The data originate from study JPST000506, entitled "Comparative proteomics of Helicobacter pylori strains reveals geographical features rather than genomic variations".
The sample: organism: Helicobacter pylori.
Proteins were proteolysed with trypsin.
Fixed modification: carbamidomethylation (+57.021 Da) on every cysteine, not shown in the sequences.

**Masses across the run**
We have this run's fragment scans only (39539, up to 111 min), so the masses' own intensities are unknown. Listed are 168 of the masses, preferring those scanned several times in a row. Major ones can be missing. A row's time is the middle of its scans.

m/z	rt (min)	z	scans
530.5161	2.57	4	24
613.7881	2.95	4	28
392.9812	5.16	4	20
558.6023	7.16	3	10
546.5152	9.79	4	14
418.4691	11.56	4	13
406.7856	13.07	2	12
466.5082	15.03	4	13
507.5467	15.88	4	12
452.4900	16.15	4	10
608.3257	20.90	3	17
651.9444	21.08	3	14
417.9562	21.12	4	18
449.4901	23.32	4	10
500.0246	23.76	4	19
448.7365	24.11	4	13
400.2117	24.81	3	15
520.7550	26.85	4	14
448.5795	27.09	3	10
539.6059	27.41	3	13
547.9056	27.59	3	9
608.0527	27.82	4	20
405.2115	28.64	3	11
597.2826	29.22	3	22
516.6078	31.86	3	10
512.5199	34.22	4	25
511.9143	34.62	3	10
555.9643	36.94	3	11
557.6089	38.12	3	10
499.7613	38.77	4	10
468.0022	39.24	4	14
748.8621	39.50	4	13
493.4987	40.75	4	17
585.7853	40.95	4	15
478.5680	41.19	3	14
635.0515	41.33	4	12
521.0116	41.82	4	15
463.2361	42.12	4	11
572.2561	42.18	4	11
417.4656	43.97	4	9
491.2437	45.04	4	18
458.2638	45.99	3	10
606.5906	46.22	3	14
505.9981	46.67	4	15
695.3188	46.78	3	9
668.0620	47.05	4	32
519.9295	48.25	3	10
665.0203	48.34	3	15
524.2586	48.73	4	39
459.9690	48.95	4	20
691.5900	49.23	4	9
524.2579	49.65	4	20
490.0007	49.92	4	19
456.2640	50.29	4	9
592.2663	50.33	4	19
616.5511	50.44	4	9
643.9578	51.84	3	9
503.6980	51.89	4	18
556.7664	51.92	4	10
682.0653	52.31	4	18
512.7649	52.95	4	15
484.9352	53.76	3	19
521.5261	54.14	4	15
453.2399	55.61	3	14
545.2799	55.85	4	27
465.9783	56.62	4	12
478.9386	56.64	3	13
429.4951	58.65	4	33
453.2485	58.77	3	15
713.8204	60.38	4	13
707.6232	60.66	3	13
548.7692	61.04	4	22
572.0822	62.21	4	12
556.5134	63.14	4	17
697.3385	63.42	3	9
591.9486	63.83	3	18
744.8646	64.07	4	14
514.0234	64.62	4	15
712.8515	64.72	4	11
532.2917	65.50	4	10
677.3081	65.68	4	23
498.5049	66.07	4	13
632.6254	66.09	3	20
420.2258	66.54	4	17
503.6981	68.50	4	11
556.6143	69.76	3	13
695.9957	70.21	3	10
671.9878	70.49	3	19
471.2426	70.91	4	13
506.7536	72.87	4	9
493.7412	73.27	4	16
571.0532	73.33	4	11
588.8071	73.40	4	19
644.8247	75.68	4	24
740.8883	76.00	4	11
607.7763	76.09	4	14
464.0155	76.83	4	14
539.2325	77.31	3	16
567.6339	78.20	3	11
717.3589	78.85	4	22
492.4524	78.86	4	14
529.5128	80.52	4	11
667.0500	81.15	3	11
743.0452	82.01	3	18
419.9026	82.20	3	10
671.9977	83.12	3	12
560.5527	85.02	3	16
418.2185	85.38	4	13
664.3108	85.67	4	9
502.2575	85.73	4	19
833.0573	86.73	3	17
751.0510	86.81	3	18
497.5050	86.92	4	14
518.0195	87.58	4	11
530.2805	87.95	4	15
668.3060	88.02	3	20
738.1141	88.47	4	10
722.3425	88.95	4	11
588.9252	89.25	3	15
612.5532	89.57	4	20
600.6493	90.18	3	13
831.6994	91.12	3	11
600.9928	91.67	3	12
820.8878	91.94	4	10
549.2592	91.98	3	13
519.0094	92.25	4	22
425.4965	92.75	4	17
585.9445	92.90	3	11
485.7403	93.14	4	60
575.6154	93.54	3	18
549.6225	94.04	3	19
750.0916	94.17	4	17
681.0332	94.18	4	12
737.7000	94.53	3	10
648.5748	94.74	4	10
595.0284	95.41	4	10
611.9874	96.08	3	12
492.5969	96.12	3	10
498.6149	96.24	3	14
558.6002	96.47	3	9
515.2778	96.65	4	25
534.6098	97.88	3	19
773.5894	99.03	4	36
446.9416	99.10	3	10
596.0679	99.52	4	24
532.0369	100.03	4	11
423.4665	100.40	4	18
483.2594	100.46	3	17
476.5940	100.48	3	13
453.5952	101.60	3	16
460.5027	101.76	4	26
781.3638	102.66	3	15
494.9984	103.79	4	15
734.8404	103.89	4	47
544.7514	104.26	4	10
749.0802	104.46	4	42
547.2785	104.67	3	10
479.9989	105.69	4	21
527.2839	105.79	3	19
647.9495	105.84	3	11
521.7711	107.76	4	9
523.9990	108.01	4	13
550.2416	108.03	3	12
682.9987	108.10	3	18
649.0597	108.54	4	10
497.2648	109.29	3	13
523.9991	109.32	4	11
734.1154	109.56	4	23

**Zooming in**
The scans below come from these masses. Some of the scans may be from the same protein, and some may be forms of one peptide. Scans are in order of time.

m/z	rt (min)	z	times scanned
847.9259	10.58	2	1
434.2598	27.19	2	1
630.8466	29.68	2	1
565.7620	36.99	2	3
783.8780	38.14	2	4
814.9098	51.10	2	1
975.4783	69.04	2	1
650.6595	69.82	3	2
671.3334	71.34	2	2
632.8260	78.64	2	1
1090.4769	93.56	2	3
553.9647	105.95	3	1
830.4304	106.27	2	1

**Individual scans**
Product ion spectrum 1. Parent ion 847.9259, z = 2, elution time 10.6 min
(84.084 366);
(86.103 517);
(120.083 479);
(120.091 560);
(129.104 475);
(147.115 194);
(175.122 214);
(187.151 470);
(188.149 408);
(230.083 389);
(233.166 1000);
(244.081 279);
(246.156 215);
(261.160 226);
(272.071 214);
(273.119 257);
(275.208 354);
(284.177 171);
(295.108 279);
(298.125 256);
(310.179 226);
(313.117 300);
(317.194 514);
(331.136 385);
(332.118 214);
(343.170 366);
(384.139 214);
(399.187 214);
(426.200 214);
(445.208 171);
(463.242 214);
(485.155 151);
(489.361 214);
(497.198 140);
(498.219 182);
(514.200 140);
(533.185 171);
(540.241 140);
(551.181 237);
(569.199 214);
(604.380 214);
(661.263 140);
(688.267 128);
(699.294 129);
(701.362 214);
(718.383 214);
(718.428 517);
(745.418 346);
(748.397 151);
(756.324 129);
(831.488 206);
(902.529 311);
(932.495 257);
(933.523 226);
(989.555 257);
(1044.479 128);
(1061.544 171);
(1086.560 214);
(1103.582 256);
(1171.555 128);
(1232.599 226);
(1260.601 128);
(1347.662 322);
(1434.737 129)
Likeliest peptide: FLSDENSAINDTLKK
Estimated confidence: 99%
Source protein: a variant or close relative of Methyl-accepting chemotaxis protein (F7218_01955, A0A7K1NZ06)
Identified fragments:
(84.084 366) [n/a];
(86.103 517) [n/a];
(120.083 479) [immonium F];
(120.091 560) [n/a];
(129.104 475) [y1-H2O];
(147.115 194) [y1];
(175.122 214) [n/a];
(187.151 470) [n/a];
(188.149 408) [n/a];
(230.083 389) [n/a];
(233.166 1000) [a2];
(244.081 279) [n/a];
(246.156 215) [n/a];
(261.160 226) [b2];
(272.071 214) [n/a];
(273.119 257) [NSA internal];
(275.208 354) [y2];
(284.177 171) [n/a];
(295.108 279) [n/a];
(298.125 256) [n/a];
(310.179 226) [n/a];
(313.117 300) [n/a];
(317.194 514) [n/a];
(331.136 385) [n/a];
(332.118 214) [n/a];
(343.170 366) [n/a];
(384.139 214) [n/a];
(399.187 214) [n/a];
(426.200 214) [n/a];
(445.208 171) [b4-H2O];
(463.242 214) [n/a];
(485.155 151) [n/a];
(489.361 214) [n/a];
(497.198 140) [n/a];
(498.219 182) [n/a];
(514.200 140) [n/a];
(533.185 171) [n/a];
(540.241 140) [n/a];
(551.181 237) [n/a];
(569.199 214) [n/a];
(604.380 214) [y5];
(661.263 140) [n/a];
(688.267 128) [b6-H2O];
(699.294 129) [n/a];
(701.362 214) [y6-NH3];
(718.383 214) [n/a];
(718.428 517) [y6];
(745.418 346) [n/a];
(748.397 151) [n/a];
(756.324 129) [n/a];
(831.488 206) [y7];
(902.529 311) [y8];
(932.495 257) [n/a];
(933.523 226) [n/a];
(989.555 257) [y9];
(1044.479 128) [n/a];
(1061.544 171) [n/a];
(1086.560 214) [y10-NH3];
(1103.582 256) [y10];
(1171.555 128) [n/a];
(1232.599 226) [n/a];
(1260.601 128) [n/a];
(1347.662 322) [y12];
(1434.737 129) [y13]

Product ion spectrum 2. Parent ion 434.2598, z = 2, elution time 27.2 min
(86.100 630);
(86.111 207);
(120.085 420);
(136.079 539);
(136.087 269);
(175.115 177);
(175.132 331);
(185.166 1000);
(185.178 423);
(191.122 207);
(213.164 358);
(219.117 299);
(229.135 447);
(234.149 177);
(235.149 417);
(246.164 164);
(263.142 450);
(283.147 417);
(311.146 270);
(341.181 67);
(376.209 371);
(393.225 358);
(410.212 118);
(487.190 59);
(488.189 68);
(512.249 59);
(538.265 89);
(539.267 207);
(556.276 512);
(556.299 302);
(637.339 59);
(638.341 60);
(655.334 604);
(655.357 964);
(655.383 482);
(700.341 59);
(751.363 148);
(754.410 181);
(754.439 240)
Likeliest peptide: LVVYFAR
Estimated confidence: 99%
Source protein: Chromosomal replication initiator protein DnaA (dnaA, O26057)
Identified fragments:
(86.100 630) [immonium L/I];
(86.111 207) [n/a];
(120.085 420) [immonium F];
(136.079 539) [immonium Y];
(136.087 269) [n/a];
(175.115 177) [y1];
(175.132 331) [n/a];
(185.166 1000) [a2];
(185.178 423) [n/a];
(191.122 207) [n/a];
(213.164 358) [b2];
(219.117 299) [n/a];
(229.135 447) [y2-NH3];
(234.149 177) [n/a];
(235.149 417) [n/a];
(246.164 164) [y2];
(263.142 450) [n/a];
(283.147 417) [n/a];
(311.146 270) [n/a];
(341.181 67) [n/a];
(376.209 371) [y3-NH3];
(393.225 358) [y3];
(410.212 118) [VYF internal];
(487.190 59) [n/a];
(488.189 68) [n/a];
(512.249 59) [n/a];
(538.265 89) [n/a];
(539.267 207) [y4-NH3];
(556.276 512) [n/a];
(556.299 302) [y4];
(637.339 59) [n/a];
(638.341 60) [y5-NH3];
(655.334 604) [n/a];
(655.357 964) [y5];
(655.383 482) [n/a];
(700.341 59) [n/a];
(751.363 148) [n/a];
(754.410 181) [n/a];
(754.439 240) [y6]

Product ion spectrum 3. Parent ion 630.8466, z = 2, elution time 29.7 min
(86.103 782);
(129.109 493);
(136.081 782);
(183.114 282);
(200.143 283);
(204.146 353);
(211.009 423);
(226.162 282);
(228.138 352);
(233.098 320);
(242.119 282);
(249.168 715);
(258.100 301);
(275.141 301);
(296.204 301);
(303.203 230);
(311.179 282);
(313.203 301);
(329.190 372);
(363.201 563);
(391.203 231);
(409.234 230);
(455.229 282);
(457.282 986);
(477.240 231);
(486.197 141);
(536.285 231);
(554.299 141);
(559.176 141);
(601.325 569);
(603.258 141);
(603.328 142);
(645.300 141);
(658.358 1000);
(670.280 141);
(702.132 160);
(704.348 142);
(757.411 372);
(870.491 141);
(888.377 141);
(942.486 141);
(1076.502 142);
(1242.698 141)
Likeliest peptide: GGLYLVGGSPGVGK
Estimated confidence: 99%
Source protein: DNA repair protein RadA (radA, P56148)
Identified fragments:
(86.103 782) [n/a];
(129.109 493) [n/a];
(136.081 782) [n/a];
(183.114 282) [n/a];
(200.143 283) [a3];
(204.146 353) [n/a];
(211.009 423) [n/a];
(226.162 282) [n/a];
(228.138 352) [b3];
(233.098 320) [n/a];
(242.119 282) [n/a];
(249.168 715) [n/a];
(258.100 301) [n/a];
(275.141 301) [n/a];
(296.204 301) [n/a];
(303.203 230) [y3];
(311.179 282) [n/a];
(313.203 301) [n/a];
(329.190 372) [n/a];
(363.201 563) [a4];
(391.203 231) [b4];
(409.234 230) [n/a];
(455.229 282) [n/a];
(457.282 986) [y5];
(477.240 231) [n/a];
(486.197 141) [n/a];
(536.285 231) [n/a];
(554.299 141) [n/a];
(559.176 141) [n/a];
(601.325 569) [y7];
(603.258 141) [n/a];
(603.328 142) [b6];
(645.300 141) [n/a];
(658.358 1000) [y8];
(670.280 141) [n/a];
(702.132 160) [n/a];
(704.348 142) [n/a];
(757.411 372) [y9];
(870.491 141) [y10];
(888.377 141) [n/a];
(942.486 141) [n/a];
(1076.502 142) [n/a];
(1242.698 141) [n/a]

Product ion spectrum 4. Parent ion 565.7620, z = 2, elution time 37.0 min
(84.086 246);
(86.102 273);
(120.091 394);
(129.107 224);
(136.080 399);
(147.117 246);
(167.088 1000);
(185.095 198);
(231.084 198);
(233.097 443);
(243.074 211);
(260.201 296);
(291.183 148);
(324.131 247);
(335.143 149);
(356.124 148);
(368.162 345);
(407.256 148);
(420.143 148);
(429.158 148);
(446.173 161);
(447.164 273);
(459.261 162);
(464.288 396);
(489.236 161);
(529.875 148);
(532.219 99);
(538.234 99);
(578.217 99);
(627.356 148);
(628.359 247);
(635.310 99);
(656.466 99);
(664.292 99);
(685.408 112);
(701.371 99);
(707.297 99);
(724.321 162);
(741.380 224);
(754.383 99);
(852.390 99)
Likeliest peptide: EMENYGFLK
Estimated confidence: 99%
Source protein: DNA repair protein RadA (radA, P56148)
Identified fragments:
(84.086 246) [n/a];
(86.102 273) [n/a];
(120.091 394) [n/a];
(129.107 224) [n/a];
(136.080 399) [n/a];
(147.117 246) [y1];
(167.088 1000) [n/a];
(185.095 198) [n/a];
(231.084 198) [n/a];
(233.097 443) [a2];
(243.074 211) [b2-H2O];
(260.201 296) [y2];
(291.183 148) [n/a];
(324.131 247) [n/a];
(335.143 149) [n/a];
(356.124 148) [n/a];
(368.162 345) [YGF internal];
(407.256 148) [y3];
(420.143 148) [n/a];
(429.158 148) [n/a];
(446.173 161) [n/a];
(447.164 273) [n/a];
(459.261 162) [n/a];
(464.288 396) [y4];
(489.236 161) [n/a];
(529.875 148) [n/a];
(532.219 99) [n/a];
(538.234 99) [n/a];
(578.217 99) [n/a];
(627.356 148) [y5];
(628.359 247) [n/a];
(635.310 99) [n/a];
(656.466 99) [n/a];
(664.292 99) [n/a];
(685.408 112) [n/a];
(701.371 99) [n/a];
(707.297 99) [n/a];
(724.321 162) [n/a];
(741.380 224) [y6];
(754.383 99) [n/a];
(852.390 99) [n/a]

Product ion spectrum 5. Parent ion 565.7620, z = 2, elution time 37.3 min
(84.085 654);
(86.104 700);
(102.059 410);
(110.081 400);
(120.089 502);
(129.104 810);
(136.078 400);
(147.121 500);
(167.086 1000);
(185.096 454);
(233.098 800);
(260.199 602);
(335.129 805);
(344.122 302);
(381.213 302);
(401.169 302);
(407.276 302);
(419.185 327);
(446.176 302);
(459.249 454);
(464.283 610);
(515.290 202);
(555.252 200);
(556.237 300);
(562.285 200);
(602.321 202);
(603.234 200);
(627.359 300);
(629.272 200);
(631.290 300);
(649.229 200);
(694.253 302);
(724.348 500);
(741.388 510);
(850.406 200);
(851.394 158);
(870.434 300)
The same precursor as scan 4 and at about the same time. The peaks in common include scan 4's y2, y4, y5 and y6.
Likeliest peptide: EMENYGFLK
Estimated confidence: 99%
Source protein: DNA repair protein RadA (radA, P56148)
Identified fragments:
(84.085 654) [n/a];
(86.104 700) [n/a];
(102.059 410) [n/a];
(110.081 400) [n/a];
(120.089 502) [n/a];
(129.104 810) [y1-H2O];
(136.078 400) [immonium Y];
(147.121 500) [n/a];
(167.086 1000) [n/a];
(185.096 454) [n/a];
(233.098 800) [a2];
(260.199 602) [y2];
(335.129 805) [n/a];
(344.122 302) [n/a];
(381.213 302) [n/a];
(401.169 302) [n/a];
(407.276 302) [y3];
(419.185 327) [n/a];
(446.176 302) [n/a];
(459.249 454) [n/a];
(464.283 610) [y4];
(515.290 202) [n/a];
(555.252 200) [n/a];
(556.237 300) [n/a];
(562.285 200) [n/a];
(602.321 202) [n/a];
(603.234 200) [n/a];
(627.359 300) [y5];
(629.272 200) [n/a];
(631.290 300) [n/a];
(649.229 200) [b5-H2O];
(694.253 302) [n/a];
(724.348 500) [y6-NH3];
(741.388 510) [y6];
(850.406 200) [n/a];
(851.394 158) [n/a];
(870.434 300) [y7]

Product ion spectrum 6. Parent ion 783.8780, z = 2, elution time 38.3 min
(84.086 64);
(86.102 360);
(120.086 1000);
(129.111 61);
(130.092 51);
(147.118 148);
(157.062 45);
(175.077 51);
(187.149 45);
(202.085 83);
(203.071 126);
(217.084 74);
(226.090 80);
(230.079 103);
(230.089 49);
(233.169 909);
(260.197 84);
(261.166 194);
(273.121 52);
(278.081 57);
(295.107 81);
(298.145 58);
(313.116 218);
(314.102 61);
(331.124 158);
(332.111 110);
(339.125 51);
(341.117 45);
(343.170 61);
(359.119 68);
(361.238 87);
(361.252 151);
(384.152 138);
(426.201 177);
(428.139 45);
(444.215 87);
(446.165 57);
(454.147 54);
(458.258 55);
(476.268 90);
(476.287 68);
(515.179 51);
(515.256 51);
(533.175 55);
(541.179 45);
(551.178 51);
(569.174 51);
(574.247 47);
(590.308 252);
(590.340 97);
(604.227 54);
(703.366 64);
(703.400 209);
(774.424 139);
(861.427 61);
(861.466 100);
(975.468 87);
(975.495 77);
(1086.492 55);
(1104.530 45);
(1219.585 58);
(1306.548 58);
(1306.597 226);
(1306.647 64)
Against scan 1, this peptide measures about 128.10 Da lighter. Shared peaks include scan 1's b2 and y1. Shifted by that mass: scan 1's y7 to 703.400 (y6 here), y8 to 774.424 (y7 here), y9 to 861.466 (y8 here), y10 to 975.495 (y9 here), y12 to 1219.585 (y11 here).
Likeliest peptide: FLSDENSAINDTLK
Estimated confidence: 99%
Source protein: Methyl-accepting chemotaxis protein (F7218_01955, A0A7K1NZ06)
Identified fragments:
(84.086 64) [n/a];
(86.102 360) [n/a];
(120.086 1000) [n/a];
(129.111 61) [n/a];
(130.092 51) [n/a];
(147.118 148) [y1];
(157.062 45) [n/a];
(175.077 51) [n/a];
(187.149 45) [n/a];
(202.085 83) [n/a];
(203.071 126) [n/a];
(217.084 74) [n/a];
(226.090 80) [n/a];
(230.079 103) [n/a];
(230.089 49) [n/a];
(233.169 909) [a2];
(260.197 84) [y2];
(261.166 194) [b2];
(273.121 52) [NSA internal];
(278.081 57) [n/a];
(295.107 81) [n/a];
(298.145 58) [n/a];
(313.116 218) [ENS-H2O internal];
(314.102 61) [n/a];
(331.124 158) [ENS internal];
(332.111 110) [SDE internal];
(339.125 51) [n/a];
(341.117 45) [n/a];
(343.170 61) [n/a];
(359.119 68) [DEN internal];
(361.238 87) [y3];
(361.252 151) [n/a];
(384.152 138) [n/a];
(426.201 177) [n/a];
(428.139 45) [n/a];
(444.215 87) [n/a];
(446.165 57) [n/a];
(454.147 54) [n/a];
(458.258 55) [y4-H2O];
(476.268 90) [y4];
(476.287 68) [n/a];
(515.179 51) [n/a];
(515.256 51) [n/a];
(533.175 55) [n/a];
(541.179 45) [n/a];
(551.178 51) [n/a];
(569.174 51) [n/a];
(574.247 47) [b5-H2O];
(590.308 252) [y5];
(590.340 97) [n/a];
(604.227 54) [n/a];
(703.366 64) [n/a];
(703.400 209) [y6];
(774.424 139) [y7];
(861.427 61) [n/a];
(861.466 100) [y8];
(975.468 87) [n/a];
(975.495 77) [y9];
(1086.492 55) [n/a];
(1104.530 45) [y10];
(1219.585 58) [y11];
(1306.548 58) [n/a];
(1306.597 226) [y12];
(1306.647 64) [n/a]

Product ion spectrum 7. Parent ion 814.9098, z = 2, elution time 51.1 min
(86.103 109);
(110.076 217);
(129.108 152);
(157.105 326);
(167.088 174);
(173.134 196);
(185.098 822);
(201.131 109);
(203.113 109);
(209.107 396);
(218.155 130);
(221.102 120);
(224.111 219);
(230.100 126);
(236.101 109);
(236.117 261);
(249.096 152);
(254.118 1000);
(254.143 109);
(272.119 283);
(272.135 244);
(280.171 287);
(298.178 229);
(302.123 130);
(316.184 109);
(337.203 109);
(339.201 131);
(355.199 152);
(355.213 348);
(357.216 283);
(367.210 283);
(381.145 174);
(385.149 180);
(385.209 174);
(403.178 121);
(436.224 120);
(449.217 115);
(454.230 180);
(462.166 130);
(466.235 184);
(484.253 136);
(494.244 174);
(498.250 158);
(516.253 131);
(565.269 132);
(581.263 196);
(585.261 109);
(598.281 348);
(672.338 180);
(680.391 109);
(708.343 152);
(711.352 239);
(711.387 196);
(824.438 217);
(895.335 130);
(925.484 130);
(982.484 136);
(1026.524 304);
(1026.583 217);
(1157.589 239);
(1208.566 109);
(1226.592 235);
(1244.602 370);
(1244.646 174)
Likeliest peptide: SPSLSMTTIINEHAK
Estimated confidence: 99%
Source protein: a variant or close relative of Alanine--glyoxylate aminotransferase family protein (HG562_03265, A0AAE7TSC4)
Identified fragments:
(86.103 109) [n/a];
(110.076 217) [n/a];
(129.108 152) [n/a];
(157.105 326) [n/a];
(167.088 174) [b2-H2O];
(173.134 196) [n/a];
(185.098 822) [b2];
(201.131 109) [y2-NH3];
(203.113 109) [n/a];
(209.107 396) [HA internal];
(218.155 130) [y2];
(221.102 120) [n/a];
(224.111 219) [n/a];
(230.100 126) [n/a];
(236.101 109) [n/a];
(236.117 261) [n/a];
(249.096 152) [n/a];
(254.118 1000) [b3-H2O];
(254.143 109) [n/a];
(272.119 283) [b3];
(272.135 244) [n/a];
(280.171 287) [PSL-H2O internal];
(298.178 229) [PSL internal];
(302.123 130) [n/a];
(316.184 109) [TTI internal];
(337.203 109) [y3-H2O];
(339.201 131) [n/a];
(355.199 152) [n/a];
(355.213 348) [y3];
(357.216 283) [a4];
(367.210 283) [b4-H2O];
(381.145 174) [n/a];
(385.149 180) [n/a];
(385.209 174) [b4];
(403.178 121) [n/a];
(436.224 120) [n/a];
(449.217 115) [n/a];
(454.230 180) [b5-H2O];
(462.166 130) [n/a];
(466.235 184) [y4-H2O];
(484.253 136) [y4];
(494.244 174) [INEH internal];
(498.250 158) [n/a];
(516.253 131) [PSLSM internal];
(565.269 132) [n/a];
(581.263 196) [y5-NH3];
(585.261 109) [b6-H2O];
(598.281 348) [y5];
(672.338 180) [n/a];
(680.391 109) [n/a];
(708.343 152) [n/a];
(711.352 239) [n/a];
(711.387 196) [y6];
(824.438 217) [y7];
(895.335 130) [n/a];
(925.484 130) [y8];
(982.484 136) [n/a];
(1026.524 304) [n/a];
(1026.583 217) [y9];
(1157.589 239) [y10];
(1208.566 109) [n/a];
(1226.592 235) [y11-H2O];
(1244.602 370) [n/a];
(1244.646 174) [y11]

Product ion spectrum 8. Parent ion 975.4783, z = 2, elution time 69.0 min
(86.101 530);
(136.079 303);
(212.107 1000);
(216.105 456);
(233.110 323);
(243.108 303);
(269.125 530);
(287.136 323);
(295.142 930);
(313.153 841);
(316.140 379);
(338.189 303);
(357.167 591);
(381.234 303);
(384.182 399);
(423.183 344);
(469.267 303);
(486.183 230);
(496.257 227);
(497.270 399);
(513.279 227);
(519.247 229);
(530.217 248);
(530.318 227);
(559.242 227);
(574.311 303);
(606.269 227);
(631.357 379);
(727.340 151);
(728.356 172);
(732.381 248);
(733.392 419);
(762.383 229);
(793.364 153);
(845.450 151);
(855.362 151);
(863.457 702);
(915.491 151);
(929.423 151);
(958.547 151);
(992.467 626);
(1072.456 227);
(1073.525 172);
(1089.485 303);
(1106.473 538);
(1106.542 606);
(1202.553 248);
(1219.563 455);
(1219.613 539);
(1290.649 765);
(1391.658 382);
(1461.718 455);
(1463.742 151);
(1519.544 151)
Likeliest peptide: IAYPNTALNETMTNQIR
Estimated confidence: 99%
Source protein: Methyl-accepting chemotaxis protein (F7218_01955, A0A7K1NZ06)
Identified fragments:
(86.101 530) [n/a];
(136.079 303) [n/a];
(212.107 1000) [n/a];
(216.105 456) [n/a];
(233.110 323) [n/a];
(243.108 303) [n/a];
(269.125 530) [NTA-H2O internal];
(287.136 323) [NTA internal];
(295.142 930) [PNT-H2O internal];
(313.153 841) [PNT internal];
(316.140 379) [n/a];
(338.189 303) [n/a];
(357.167 591) [n/a];
(381.234 303) [n/a];
(384.182 399) [n/a];
(423.183 344) [n/a];
(469.267 303) [n/a];
(486.183 230) [n/a];
(496.257 227) [n/a];
(497.270 399) [PNTAL internal];
(513.279 227) [y4-NH3];
(519.247 229) [n/a];
(530.217 248) [n/a];
(530.318 227) [y4];
(559.242 227) [n/a];
(574.311 303) [n/a];
(606.269 227) [n/a];
(631.357 379) [y5];
(727.340 151) [n/a];
(728.356 172) [n/a];
(732.381 248) [n/a];
(733.392 419) [n/a];
(762.383 229) [y6];
(793.364 153) [y14-NH3^2];
(845.450 151) [y7-H2O];
(855.362 151) [n/a];
(863.457 702) [y7];
(915.491 151) [n/a];
(929.423 151) [n/a];
(958.547 151) [n/a];
(992.467 626) [y8];
(1072.456 227) [n/a];
(1073.525 172) [n/a];
(1089.485 303) [y9-NH3];
(1106.473 538) [n/a];
(1106.542 606) [y9];
(1202.553 248) [y10-NH3];
(1219.563 455) [n/a];
(1219.613 539) [y10];
(1290.649 765) [y11];
(1391.658 382) [y12];
(1461.718 455) [n/a];
(1463.742 151) [n/a];
(1519.544 151) [n/a]

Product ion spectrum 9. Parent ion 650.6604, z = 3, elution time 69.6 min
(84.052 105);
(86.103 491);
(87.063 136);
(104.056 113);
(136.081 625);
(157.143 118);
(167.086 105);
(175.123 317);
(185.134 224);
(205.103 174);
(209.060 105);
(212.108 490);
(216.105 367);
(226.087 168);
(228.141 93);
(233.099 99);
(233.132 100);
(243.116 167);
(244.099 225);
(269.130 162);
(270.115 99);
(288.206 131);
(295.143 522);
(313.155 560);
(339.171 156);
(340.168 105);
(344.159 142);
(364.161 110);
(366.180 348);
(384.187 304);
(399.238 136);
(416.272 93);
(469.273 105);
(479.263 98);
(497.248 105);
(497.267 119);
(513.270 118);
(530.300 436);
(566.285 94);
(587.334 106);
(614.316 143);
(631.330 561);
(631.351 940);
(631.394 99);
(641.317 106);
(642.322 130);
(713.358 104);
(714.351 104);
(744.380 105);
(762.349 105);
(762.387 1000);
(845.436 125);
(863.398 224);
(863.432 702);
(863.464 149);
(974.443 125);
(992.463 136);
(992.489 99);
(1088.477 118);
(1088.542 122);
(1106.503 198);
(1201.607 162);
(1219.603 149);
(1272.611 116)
Same neutral mass as scan 8, in a different charge state. Shared peaks include that scan's y5, y6, y8 and y10.
Likeliest peptide: IAYPNTALNETMTNQIR
Estimated confidence: 99%
Source protein: Methyl-accepting chemotaxis protein (F7218_01955, A0A7K1NZ06)
Identified fragments:
(84.052 105) [n/a];
(86.103 491) [n/a];
(87.063 136) [n/a];
(104.056 113) [n/a];
(136.081 625) [n/a];
(157.143 118) [n/a];
(167.086 105) [n/a];
(175.123 317) [y1];
(185.134 224) [b2];
(205.103 174) [TM-CO internal];
(209.060 105) [n/a];
(212.108 490) [n/a];
(216.105 367) [n/a];
(226.087 168) [n/a];
(228.141 93) [n/a];
(233.099 99) [TM internal];
(233.132 100) [n/a];
(243.116 167) [n/a];
(244.099 225) [n/a];
(269.130 162) [n/a];
(270.115 99) [n/a];
(288.206 131) [y2];
(295.143 522) [PNT-H2O internal];
(313.155 560) [PNT internal];
(339.171 156) [n/a];
(340.168 105) [n/a];
(344.159 142) [TNQ internal];
(364.161 110) [n/a];
(366.180 348) [n/a];
(384.187 304) [PNTA internal];
(399.238 136) [y3-NH3];
(416.272 93) [y3];
(469.273 105) [n/a];
(479.263 98) [n/a];
(497.248 105) [n/a];
(497.267 119) [PNTAL internal];
(513.270 118) [y4-NH3];
(530.300 436) [y4];
(566.285 94) [n/a];
(587.334 106) [n/a];
(614.316 143) [y5-NH3];
(631.330 561) [n/a];
(631.351 940) [y5];
(631.394 99) [n/a];
(641.317 106) [n/a];
(642.322 130) [b6-H2O];
(713.358 104) [b7-H2O];
(714.351 104) [b7-NH3];
(744.380 105) [y6-H2O];
(762.349 105) [n/a];
(762.387 1000) [y6];
(845.436 125) [y7-H2O];
(863.398 224) [n/a];
(863.432 702) [y7];
(863.464 149) [n/a];
(974.443 125) [y8-H2O];
(992.463 136) [n/a];
(992.489 99) [y8];
(1088.477 118) [n/a];
(1088.542 122) [y9-H2O];
(1106.503 198) [y9];
(1201.607 162) [y10-H2O];
(1219.603 149) [y10];
(1272.611 116) [y11-H2O]

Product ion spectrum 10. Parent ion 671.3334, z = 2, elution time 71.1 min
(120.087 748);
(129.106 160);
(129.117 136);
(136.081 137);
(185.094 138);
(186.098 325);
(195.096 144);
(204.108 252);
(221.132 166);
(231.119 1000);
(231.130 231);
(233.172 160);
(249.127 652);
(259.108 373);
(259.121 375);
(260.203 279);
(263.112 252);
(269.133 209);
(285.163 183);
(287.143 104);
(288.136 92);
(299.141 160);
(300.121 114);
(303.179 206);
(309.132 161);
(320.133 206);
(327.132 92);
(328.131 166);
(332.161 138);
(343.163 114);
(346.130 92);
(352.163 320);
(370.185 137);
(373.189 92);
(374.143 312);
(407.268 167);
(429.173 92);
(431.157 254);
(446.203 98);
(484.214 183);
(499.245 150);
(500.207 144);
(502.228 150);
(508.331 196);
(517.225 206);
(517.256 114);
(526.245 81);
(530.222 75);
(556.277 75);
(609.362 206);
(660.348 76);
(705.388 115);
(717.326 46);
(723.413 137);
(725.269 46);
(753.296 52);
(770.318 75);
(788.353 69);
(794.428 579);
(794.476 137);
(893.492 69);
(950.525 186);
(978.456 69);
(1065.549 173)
Likeliest peptide: EFDGVANTTFLK
Estimated confidence: 99%
Source protein: Alanine--glyoxylate aminotransferase family protein (HG562_03265, A0AAE7TSC4)
Identified fragments:
(120.087 748) [n/a];
(129.106 160) [y1-H2O];
(129.117 136) [n/a];
(136.081 137) [n/a];
(185.094 138) [n/a];
(186.098 325) [n/a];
(195.096 144) [n/a];
(204.108 252) [n/a];
(221.132 166) [n/a];
(231.119 1000) [n/a];
(231.130 231) [n/a];
(233.172 160) [n/a];
(249.127 652) [a2];
(259.108 373) [b2-H2O];
(259.121 375) [n/a];
(260.203 279) [y2];
(263.112 252) [n/a];
(269.133 209) [n/a];
(285.163 183) [n/a];
(287.143 104) [n/a];
(288.136 92) [n/a];
(299.141 160) [n/a];
(300.121 114) [n/a];
(303.179 206) [n/a];
(309.132 161) [n/a];
(320.133 206) [n/a];
(327.132 92) [n/a];
(328.131 166) [n/a];
(332.161 138) [n/a];
(343.163 114) [DGVA internal];
(346.130 92) [n/a];
(352.163 320) [n/a];
(370.185 137) [n/a];
(373.189 92) [n/a];
(374.143 312) [b3-H2O];
(407.268 167) [y3];
(429.173 92) [n/a];
(431.157 254) [b4-H2O];
(446.203 98) [n/a];
(484.214 183) [n/a];
(499.245 150) [n/a];
(500.207 144) [n/a];
(502.228 150) [n/a];
(508.331 196) [y4];
(517.225 206) [n/a];
(517.256 114) [n/a];
(526.245 81) [n/a];
(530.222 75) [b5-H2O];
(556.277 75) [n/a];
(609.362 206) [y5];
(660.348 76) [n/a];
(705.388 115) [y6-H2O];
(717.326 46) [n/a];
(723.413 137) [y6];
(725.269 46) [n/a];
(753.296 52) [n/a];
(770.318 75) [n/a];
(788.353 69) [n/a];
(794.428 579) [y7];
(794.476 137) [n/a];
(893.492 69) [y8];
(950.525 186) [y9];
(978.456 69) [n/a];
(1065.549 173) [y10]

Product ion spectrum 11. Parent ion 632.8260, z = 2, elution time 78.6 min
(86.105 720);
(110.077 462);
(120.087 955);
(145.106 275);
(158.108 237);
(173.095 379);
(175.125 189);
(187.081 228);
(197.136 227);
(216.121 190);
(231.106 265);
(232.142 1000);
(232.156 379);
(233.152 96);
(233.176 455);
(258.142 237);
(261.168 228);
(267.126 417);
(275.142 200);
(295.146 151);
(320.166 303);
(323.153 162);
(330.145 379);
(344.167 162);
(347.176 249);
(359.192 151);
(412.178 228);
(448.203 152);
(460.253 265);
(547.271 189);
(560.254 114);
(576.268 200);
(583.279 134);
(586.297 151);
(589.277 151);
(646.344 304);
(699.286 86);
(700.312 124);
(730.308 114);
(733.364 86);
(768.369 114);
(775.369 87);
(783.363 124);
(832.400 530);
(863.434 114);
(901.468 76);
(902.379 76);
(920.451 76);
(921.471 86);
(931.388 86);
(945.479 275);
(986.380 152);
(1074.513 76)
Likeliest peptide: TAFLGEVSLN[Deamidated]GR
Estimated confidence: 99%
Source protein: DNA repair protein RadA (radA, P56148)
Identified fragments:
(86.105 720) [n/a];
(110.077 462) [n/a];
(120.087 955) [n/a];
(145.106 275) [n/a];
(158.108 237) [n/a];
(173.095 379) [b2];
(175.125 189) [y1];
(187.081 228) [n/a];
(197.136 227) [n/a];
(216.121 190) [n/a];
(231.106 265) [n/a];
(232.142 1000) [y2];
(232.156 379) [n/a];
(233.152 96) [n/a];
(233.176 455) [n/a];
(258.142 237) [n/a];
(261.168 228) [n/a];
(267.126 417) [n/a];
(275.142 200) [n/a];
(295.146 151) [n/a];
(320.166 303) [b3];
(323.153 162) [n/a];
(330.145 379) [y3-NH3];
(344.167 162) [n/a];
(347.176 249) [y3];
(359.192 151) [n/a];
(412.178 228) [n/a];
(448.203 152) [n/a];
(460.253 265) [y4];
(547.271 189) [y5];
(560.254 114) [n/a];
(576.268 200) [n/a];
(583.279 134) [n/a];
(586.297 151) [n/a];
(589.277 151) [n/a];
(646.344 304) [y6];
(699.286 86) [n/a];
(700.312 124) [n/a];
(730.308 114) [n/a];
(733.364 86) [n/a];
(768.369 114) [n/a];
(775.369 87) [y7];
(783.363 124) [n/a];
(832.400 530) [y8];
(863.434 114) [n/a];
(901.468 76) [n/a];
(902.379 76) [n/a];
(920.451 76) [n/a];
(921.471 86) [n/a];
(931.388 86) [n/a];
(945.479 275) [y9];
(986.380 152) [n/a];
(1074.513 76) [n/a]

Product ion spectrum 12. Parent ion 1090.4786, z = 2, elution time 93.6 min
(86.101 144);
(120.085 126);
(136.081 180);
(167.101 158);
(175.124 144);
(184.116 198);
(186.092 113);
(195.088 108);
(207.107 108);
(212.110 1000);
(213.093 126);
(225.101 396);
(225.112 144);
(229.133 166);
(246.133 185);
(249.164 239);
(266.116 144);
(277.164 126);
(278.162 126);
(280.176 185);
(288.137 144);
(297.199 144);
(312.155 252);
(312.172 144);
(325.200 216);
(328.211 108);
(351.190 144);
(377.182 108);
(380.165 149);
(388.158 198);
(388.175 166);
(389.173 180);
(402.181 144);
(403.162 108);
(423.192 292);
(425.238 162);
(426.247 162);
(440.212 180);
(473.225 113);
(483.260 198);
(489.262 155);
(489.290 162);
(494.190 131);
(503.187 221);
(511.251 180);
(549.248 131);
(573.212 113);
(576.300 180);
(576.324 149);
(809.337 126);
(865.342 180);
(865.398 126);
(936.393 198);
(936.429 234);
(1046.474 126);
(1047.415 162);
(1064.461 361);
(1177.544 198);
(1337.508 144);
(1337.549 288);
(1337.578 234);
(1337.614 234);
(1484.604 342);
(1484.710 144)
Likeliest peptide: ANPNIDAFCIQACESSGGLR
Estimated confidence: 99%
Source protein: Alanine--glyoxylate aminotransferase family protein (HG562_03265, A0AAE7TSC4) (or a close relative)
Identified fragments:
(86.101 144) [n/a];
(120.085 126) [immonium F];
(136.081 180) [n/a];
(167.101 158) [n/a];
(175.124 144) [y1];
(184.116 198) [n/a];
(186.092 113) [b2];
(195.088 108) [n/a];
(207.107 108) [n/a];
(212.110 1000) [n/a];
(213.093 126) [n/a];
(225.101 396) [n/a];
(225.112 144) [n/a];
(229.133 166) [n/a];
(246.133 185) [n/a];
(249.164 239) [n/a];
(266.116 144) [b3-NH3];
(277.164 126) [n/a];
(278.162 126) [n/a];
(280.176 185) [n/a];
(288.137 144) [n/a];
(297.199 144) [n/a];
(312.155 252) [n/a];
(312.172 144) [n/a];
(325.200 216) [n/a];
(328.211 108) [y3-NH3];
(351.190 144) [n/a];
(377.182 108) [n/a];
(380.165 149) [b4-NH3];
(388.158 198) [n/a];
(388.175 166) [n/a];
(389.173 180) [n/a];
(402.181 144) [CIQ internal];
(403.162 108) [n/a];
(423.192 292) [n/a];
(425.238 162) [n/a];
(426.247 162) [n/a];
(440.212 180) [PNID internal];
(473.225 113) [CIQA internal];
(483.260 198) [n/a];
(489.262 155) [n/a];
(489.290 162) [y5];
(494.190 131) [n/a];
(503.187 221) [n/a];
(511.251 180) [PNIDA internal];
(549.248 131) [FCIQ internal];
(573.212 113) [n/a];
(576.300 180) [y6];
(576.324 149) [n/a];
(809.337 126) [n/a];
(865.342 180) [n/a];
(865.398 126) [y8];
(936.393 198) [n/a];
(936.429 234) [y9];
(1046.474 126) [y10-H2O];
(1047.415 162) [y10-NH3];
(1064.461 361) [y10];
(1177.544 198) [y11];
(1337.508 144) [n/a];
(1337.549 288) [n/a];
(1337.578 234) [y12];
(1337.614 234) [n/a];
(1484.604 342) [n/a];
(1484.710 144) [y13]

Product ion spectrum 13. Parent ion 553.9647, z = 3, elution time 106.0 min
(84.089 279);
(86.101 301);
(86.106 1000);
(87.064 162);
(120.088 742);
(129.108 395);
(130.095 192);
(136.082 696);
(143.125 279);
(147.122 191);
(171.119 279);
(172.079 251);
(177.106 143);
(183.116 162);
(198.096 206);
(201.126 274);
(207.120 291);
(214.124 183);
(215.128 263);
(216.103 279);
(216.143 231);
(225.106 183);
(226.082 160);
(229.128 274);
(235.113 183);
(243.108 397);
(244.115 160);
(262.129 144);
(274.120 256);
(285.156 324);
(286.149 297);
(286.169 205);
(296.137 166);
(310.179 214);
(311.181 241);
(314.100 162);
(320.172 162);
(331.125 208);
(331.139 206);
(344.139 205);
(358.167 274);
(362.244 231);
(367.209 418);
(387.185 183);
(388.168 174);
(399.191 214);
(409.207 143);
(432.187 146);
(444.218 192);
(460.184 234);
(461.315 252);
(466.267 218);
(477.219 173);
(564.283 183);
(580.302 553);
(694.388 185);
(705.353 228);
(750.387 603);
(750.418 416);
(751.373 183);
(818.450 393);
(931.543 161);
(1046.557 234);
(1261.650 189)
Likeliest peptide: IDGISQDILEDVSKK
Estimated confidence: 90%
Source protein: Methyl-accepting chemotaxis protein (F7218_01955, A0A7K1NZ06)
Identified fragments:
(84.089 279) [n/a];
(86.101 301) [n/a];
(86.106 1000) [n/a];
(87.064 162) [n/a];
(120.088 742) [n/a];
(129.108 395) [n/a];
(130.095 192) [n/a];
(136.082 696) [n/a];
(143.125 279) [n/a];
(147.122 191) [n/a];
(171.119 279) [n/a];
(172.079 251) [n/a];
(177.106 143) [n/a];
(183.116 162) [n/a];
(198.096 206) [n/a];
(201.126 274) [a2];
(207.120 291) [n/a];
(214.124 183) [n/a];
(215.128 263) [n/a];
(216.103 279) [n/a];
(216.143 231) [n/a];
(225.106 183) [n/a];
(226.082 160) [n/a];
(229.128 274) [n/a];
(235.113 183) [n/a];
(243.108 397) [n/a];
(244.115 160) [n/a];
(262.129 144) [n/a];
(274.120 256) [n/a];
(285.156 324) [n/a];
(286.149 297) [b3];
(286.169 205) [n/a];
(296.137 166) [n/a];
(310.179 214) [n/a];
(311.181 241) [n/a];
(314.100 162) [n/a];
(320.172 162) [n/a];
(331.125 208) [n/a];
(331.139 206) [n/a];
(344.139 205) [n/a];
(358.167 274) [n/a];
(362.244 231) [y3];
(367.209 418) [n/a];
(387.185 183) [n/a];
(388.168 174) [n/a];
(399.191 214) [n/a];
(409.207 143) [n/a];
(432.187 146) [n/a];
(444.218 192) [n/a];
(460.184 234) [n/a];
(461.315 252) [y4];
(466.267 218) [y8^2];
(477.219 173) [n/a];
(564.283 183) [n/a];
(580.302 553) [n/a];
(694.388 185) [n/a];
(705.353 228) [y6];
(750.387 603) [n/a];
(750.418 416) [n/a];
(751.373 183) [n/a];
(818.450 393) [y7];
(931.543 161) [y8];
(1046.557 234) [y9];
(1261.650 189) [y11]

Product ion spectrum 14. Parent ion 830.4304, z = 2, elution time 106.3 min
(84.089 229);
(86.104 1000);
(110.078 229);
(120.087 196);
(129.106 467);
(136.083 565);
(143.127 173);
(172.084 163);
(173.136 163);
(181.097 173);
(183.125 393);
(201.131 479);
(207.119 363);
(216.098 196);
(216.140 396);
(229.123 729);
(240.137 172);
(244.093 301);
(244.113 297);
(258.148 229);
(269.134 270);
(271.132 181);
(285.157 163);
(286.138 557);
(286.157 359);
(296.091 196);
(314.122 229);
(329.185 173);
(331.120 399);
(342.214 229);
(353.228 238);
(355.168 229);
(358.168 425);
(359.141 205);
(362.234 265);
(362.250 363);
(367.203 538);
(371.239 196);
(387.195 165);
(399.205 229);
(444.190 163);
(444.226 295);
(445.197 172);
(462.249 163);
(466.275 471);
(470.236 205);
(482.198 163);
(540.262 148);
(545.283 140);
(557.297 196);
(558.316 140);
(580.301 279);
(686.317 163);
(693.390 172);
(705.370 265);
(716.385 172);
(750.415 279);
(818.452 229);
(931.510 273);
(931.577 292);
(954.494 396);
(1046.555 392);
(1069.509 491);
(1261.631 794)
Same neutral mass as scan 13, in a different charge state and at about the same time. Recurring here: that scan's y3, y7, y8^2, y9 and y11.
Likeliest peptide: IDGISQDILEDVSKK
Estimated confidence: 99%
Source protein: Methyl-accepting chemotaxis protein (F7218_01955, A0A7K1NZ06)
Identified fragments:
(84.089 229) [n/a];
(86.104 1000) [n/a];
(110.078 229) [n/a];
(120.087 196) [n/a];
(129.106 467) [n/a];
(136.083 565) [n/a];
(143.127 173) [n/a];
(172.084 163) [n/a];
(173.136 163) [n/a];
(181.097 173) [n/a];
(183.125 393) [n/a];
(201.131 479) [n/a];
(207.119 363) [n/a];
(216.098 196) [n/a];
(216.140 396) [n/a];
(229.123 729) [b2];
(240.137 172) [n/a];
(244.093 301) [n/a];
(244.113 297) [n/a];
(258.148 229) [a3];
(269.134 270) [n/a];
(271.132 181) [n/a];
(285.157 163) [n/a];
(286.138 557) [b3];
(286.157 359) [n/a];
(296.091 196) [n/a];
(314.122 229) [n/a];
(329.185 173) [n/a];
(331.120 399) [SQD internal];
(342.214 229) [n/a];
(353.228 238) [n/a];
(355.168 229) [n/a];
(358.168 425) [n/a];
(359.141 205) [n/a];
(362.234 265) [y3];
(362.250 363) [n/a];
(367.203 538) [n/a];
(371.239 196) [n/a];
(387.195 165) [n/a];
(399.205 229) [b4];
(444.190 163) [n/a];
(444.226 295) [n/a];
(445.197 172) [n/a];
(462.249 163) [n/a];
(466.275 471) [y8^2];
(470.236 205) [n/a];
(482.198 163) [n/a];
(540.262 148) [n/a];
(545.283 140) [n/a];
(557.297 196) [n/a];
(558.316 140) [y5-H2O];
(580.301 279) [n/a];
(686.317 163) [n/a];
(693.390 172) [n/a];
(705.370 265) [y6];
(716.385 172) [y13^2];
(750.415 279) [n/a];
(818.452 229) [y7];
(931.510 273) [y8];
(931.577 292) [n/a];
(954.494 396) [n/a];
(1046.555 392) [y9];
(1069.509 491) [n/a];
(1261.631 794) [y11]
Probable co-eluting peptide: YANGALNGFGLNVGYK (2+, m/z 829.41): y5 580.301, y6 693.390, y7 750.415, y9 954.494

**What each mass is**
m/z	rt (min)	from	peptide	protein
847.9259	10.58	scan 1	FLSDENSAINDTLKK	a variant or close relative of Methyl-accepting chemotaxis protein (A0A7K1NZ06)
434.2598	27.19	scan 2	LVVYFAR	dnaA
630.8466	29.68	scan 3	GGLYLVGGSPGVGK	radA
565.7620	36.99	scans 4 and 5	EMENYGFLK	radA
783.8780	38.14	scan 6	FLSDENSAINDTLK	Methyl-accepting chemotaxis protein (A0A7K1NZ06)
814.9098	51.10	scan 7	SPSLSMTTIINEHAK	a variant or close relative of Alanine--glyoxylate aminotransferase family protein (A0AAE7TSC4)
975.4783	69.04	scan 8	IAYPNTALNETMTNQIR	Methyl-accepting chemotaxis protein (A0A7K1NZ06)
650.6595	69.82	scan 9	IAYPNTALNETMTNQIR	Methyl-accepting chemotaxis protein (A0A7K1NZ06)
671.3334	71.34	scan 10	EFDGVANTTFLK	Alanine--glyoxylate aminotransferase family protein (A0AAE7TSC4)
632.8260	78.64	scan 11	TAFLGEVSLN[Deamidated]GR	radA
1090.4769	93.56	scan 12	ANPNIDAFCIQACESSGGLR	Alanine--glyoxylate aminotransferase family protein (A0AAE7TSC4) (or a close relative)
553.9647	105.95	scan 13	IDGISQDILEDVSKK	Methyl-accepting chemotaxis protein (A0A7K1NZ06)
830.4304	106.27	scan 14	IDGISQDILEDVSKK	Methyl-accepting chemotaxis protein (A0A7K1NZ06)

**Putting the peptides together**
- Scans 1, 6, 8, 9, 13 and 14: 4 peptides of Methyl-accepting chemotaxis protein (F7218_01955, A0A7K1NZ06) or of its close relatives.
- Scans 3, 4, 5 and 11: 3 peptides of DNA repair protein RadA (radA, P56148). These scans cover residues 89-102, 388-399 and 412-420 of its 448 residues.
- Scans 7, 10 and 12: 3 peptides of Alanine--glyoxylate aminotransferase family protein (HG562_03265, A0AAE7TSC4) or of its close relatives.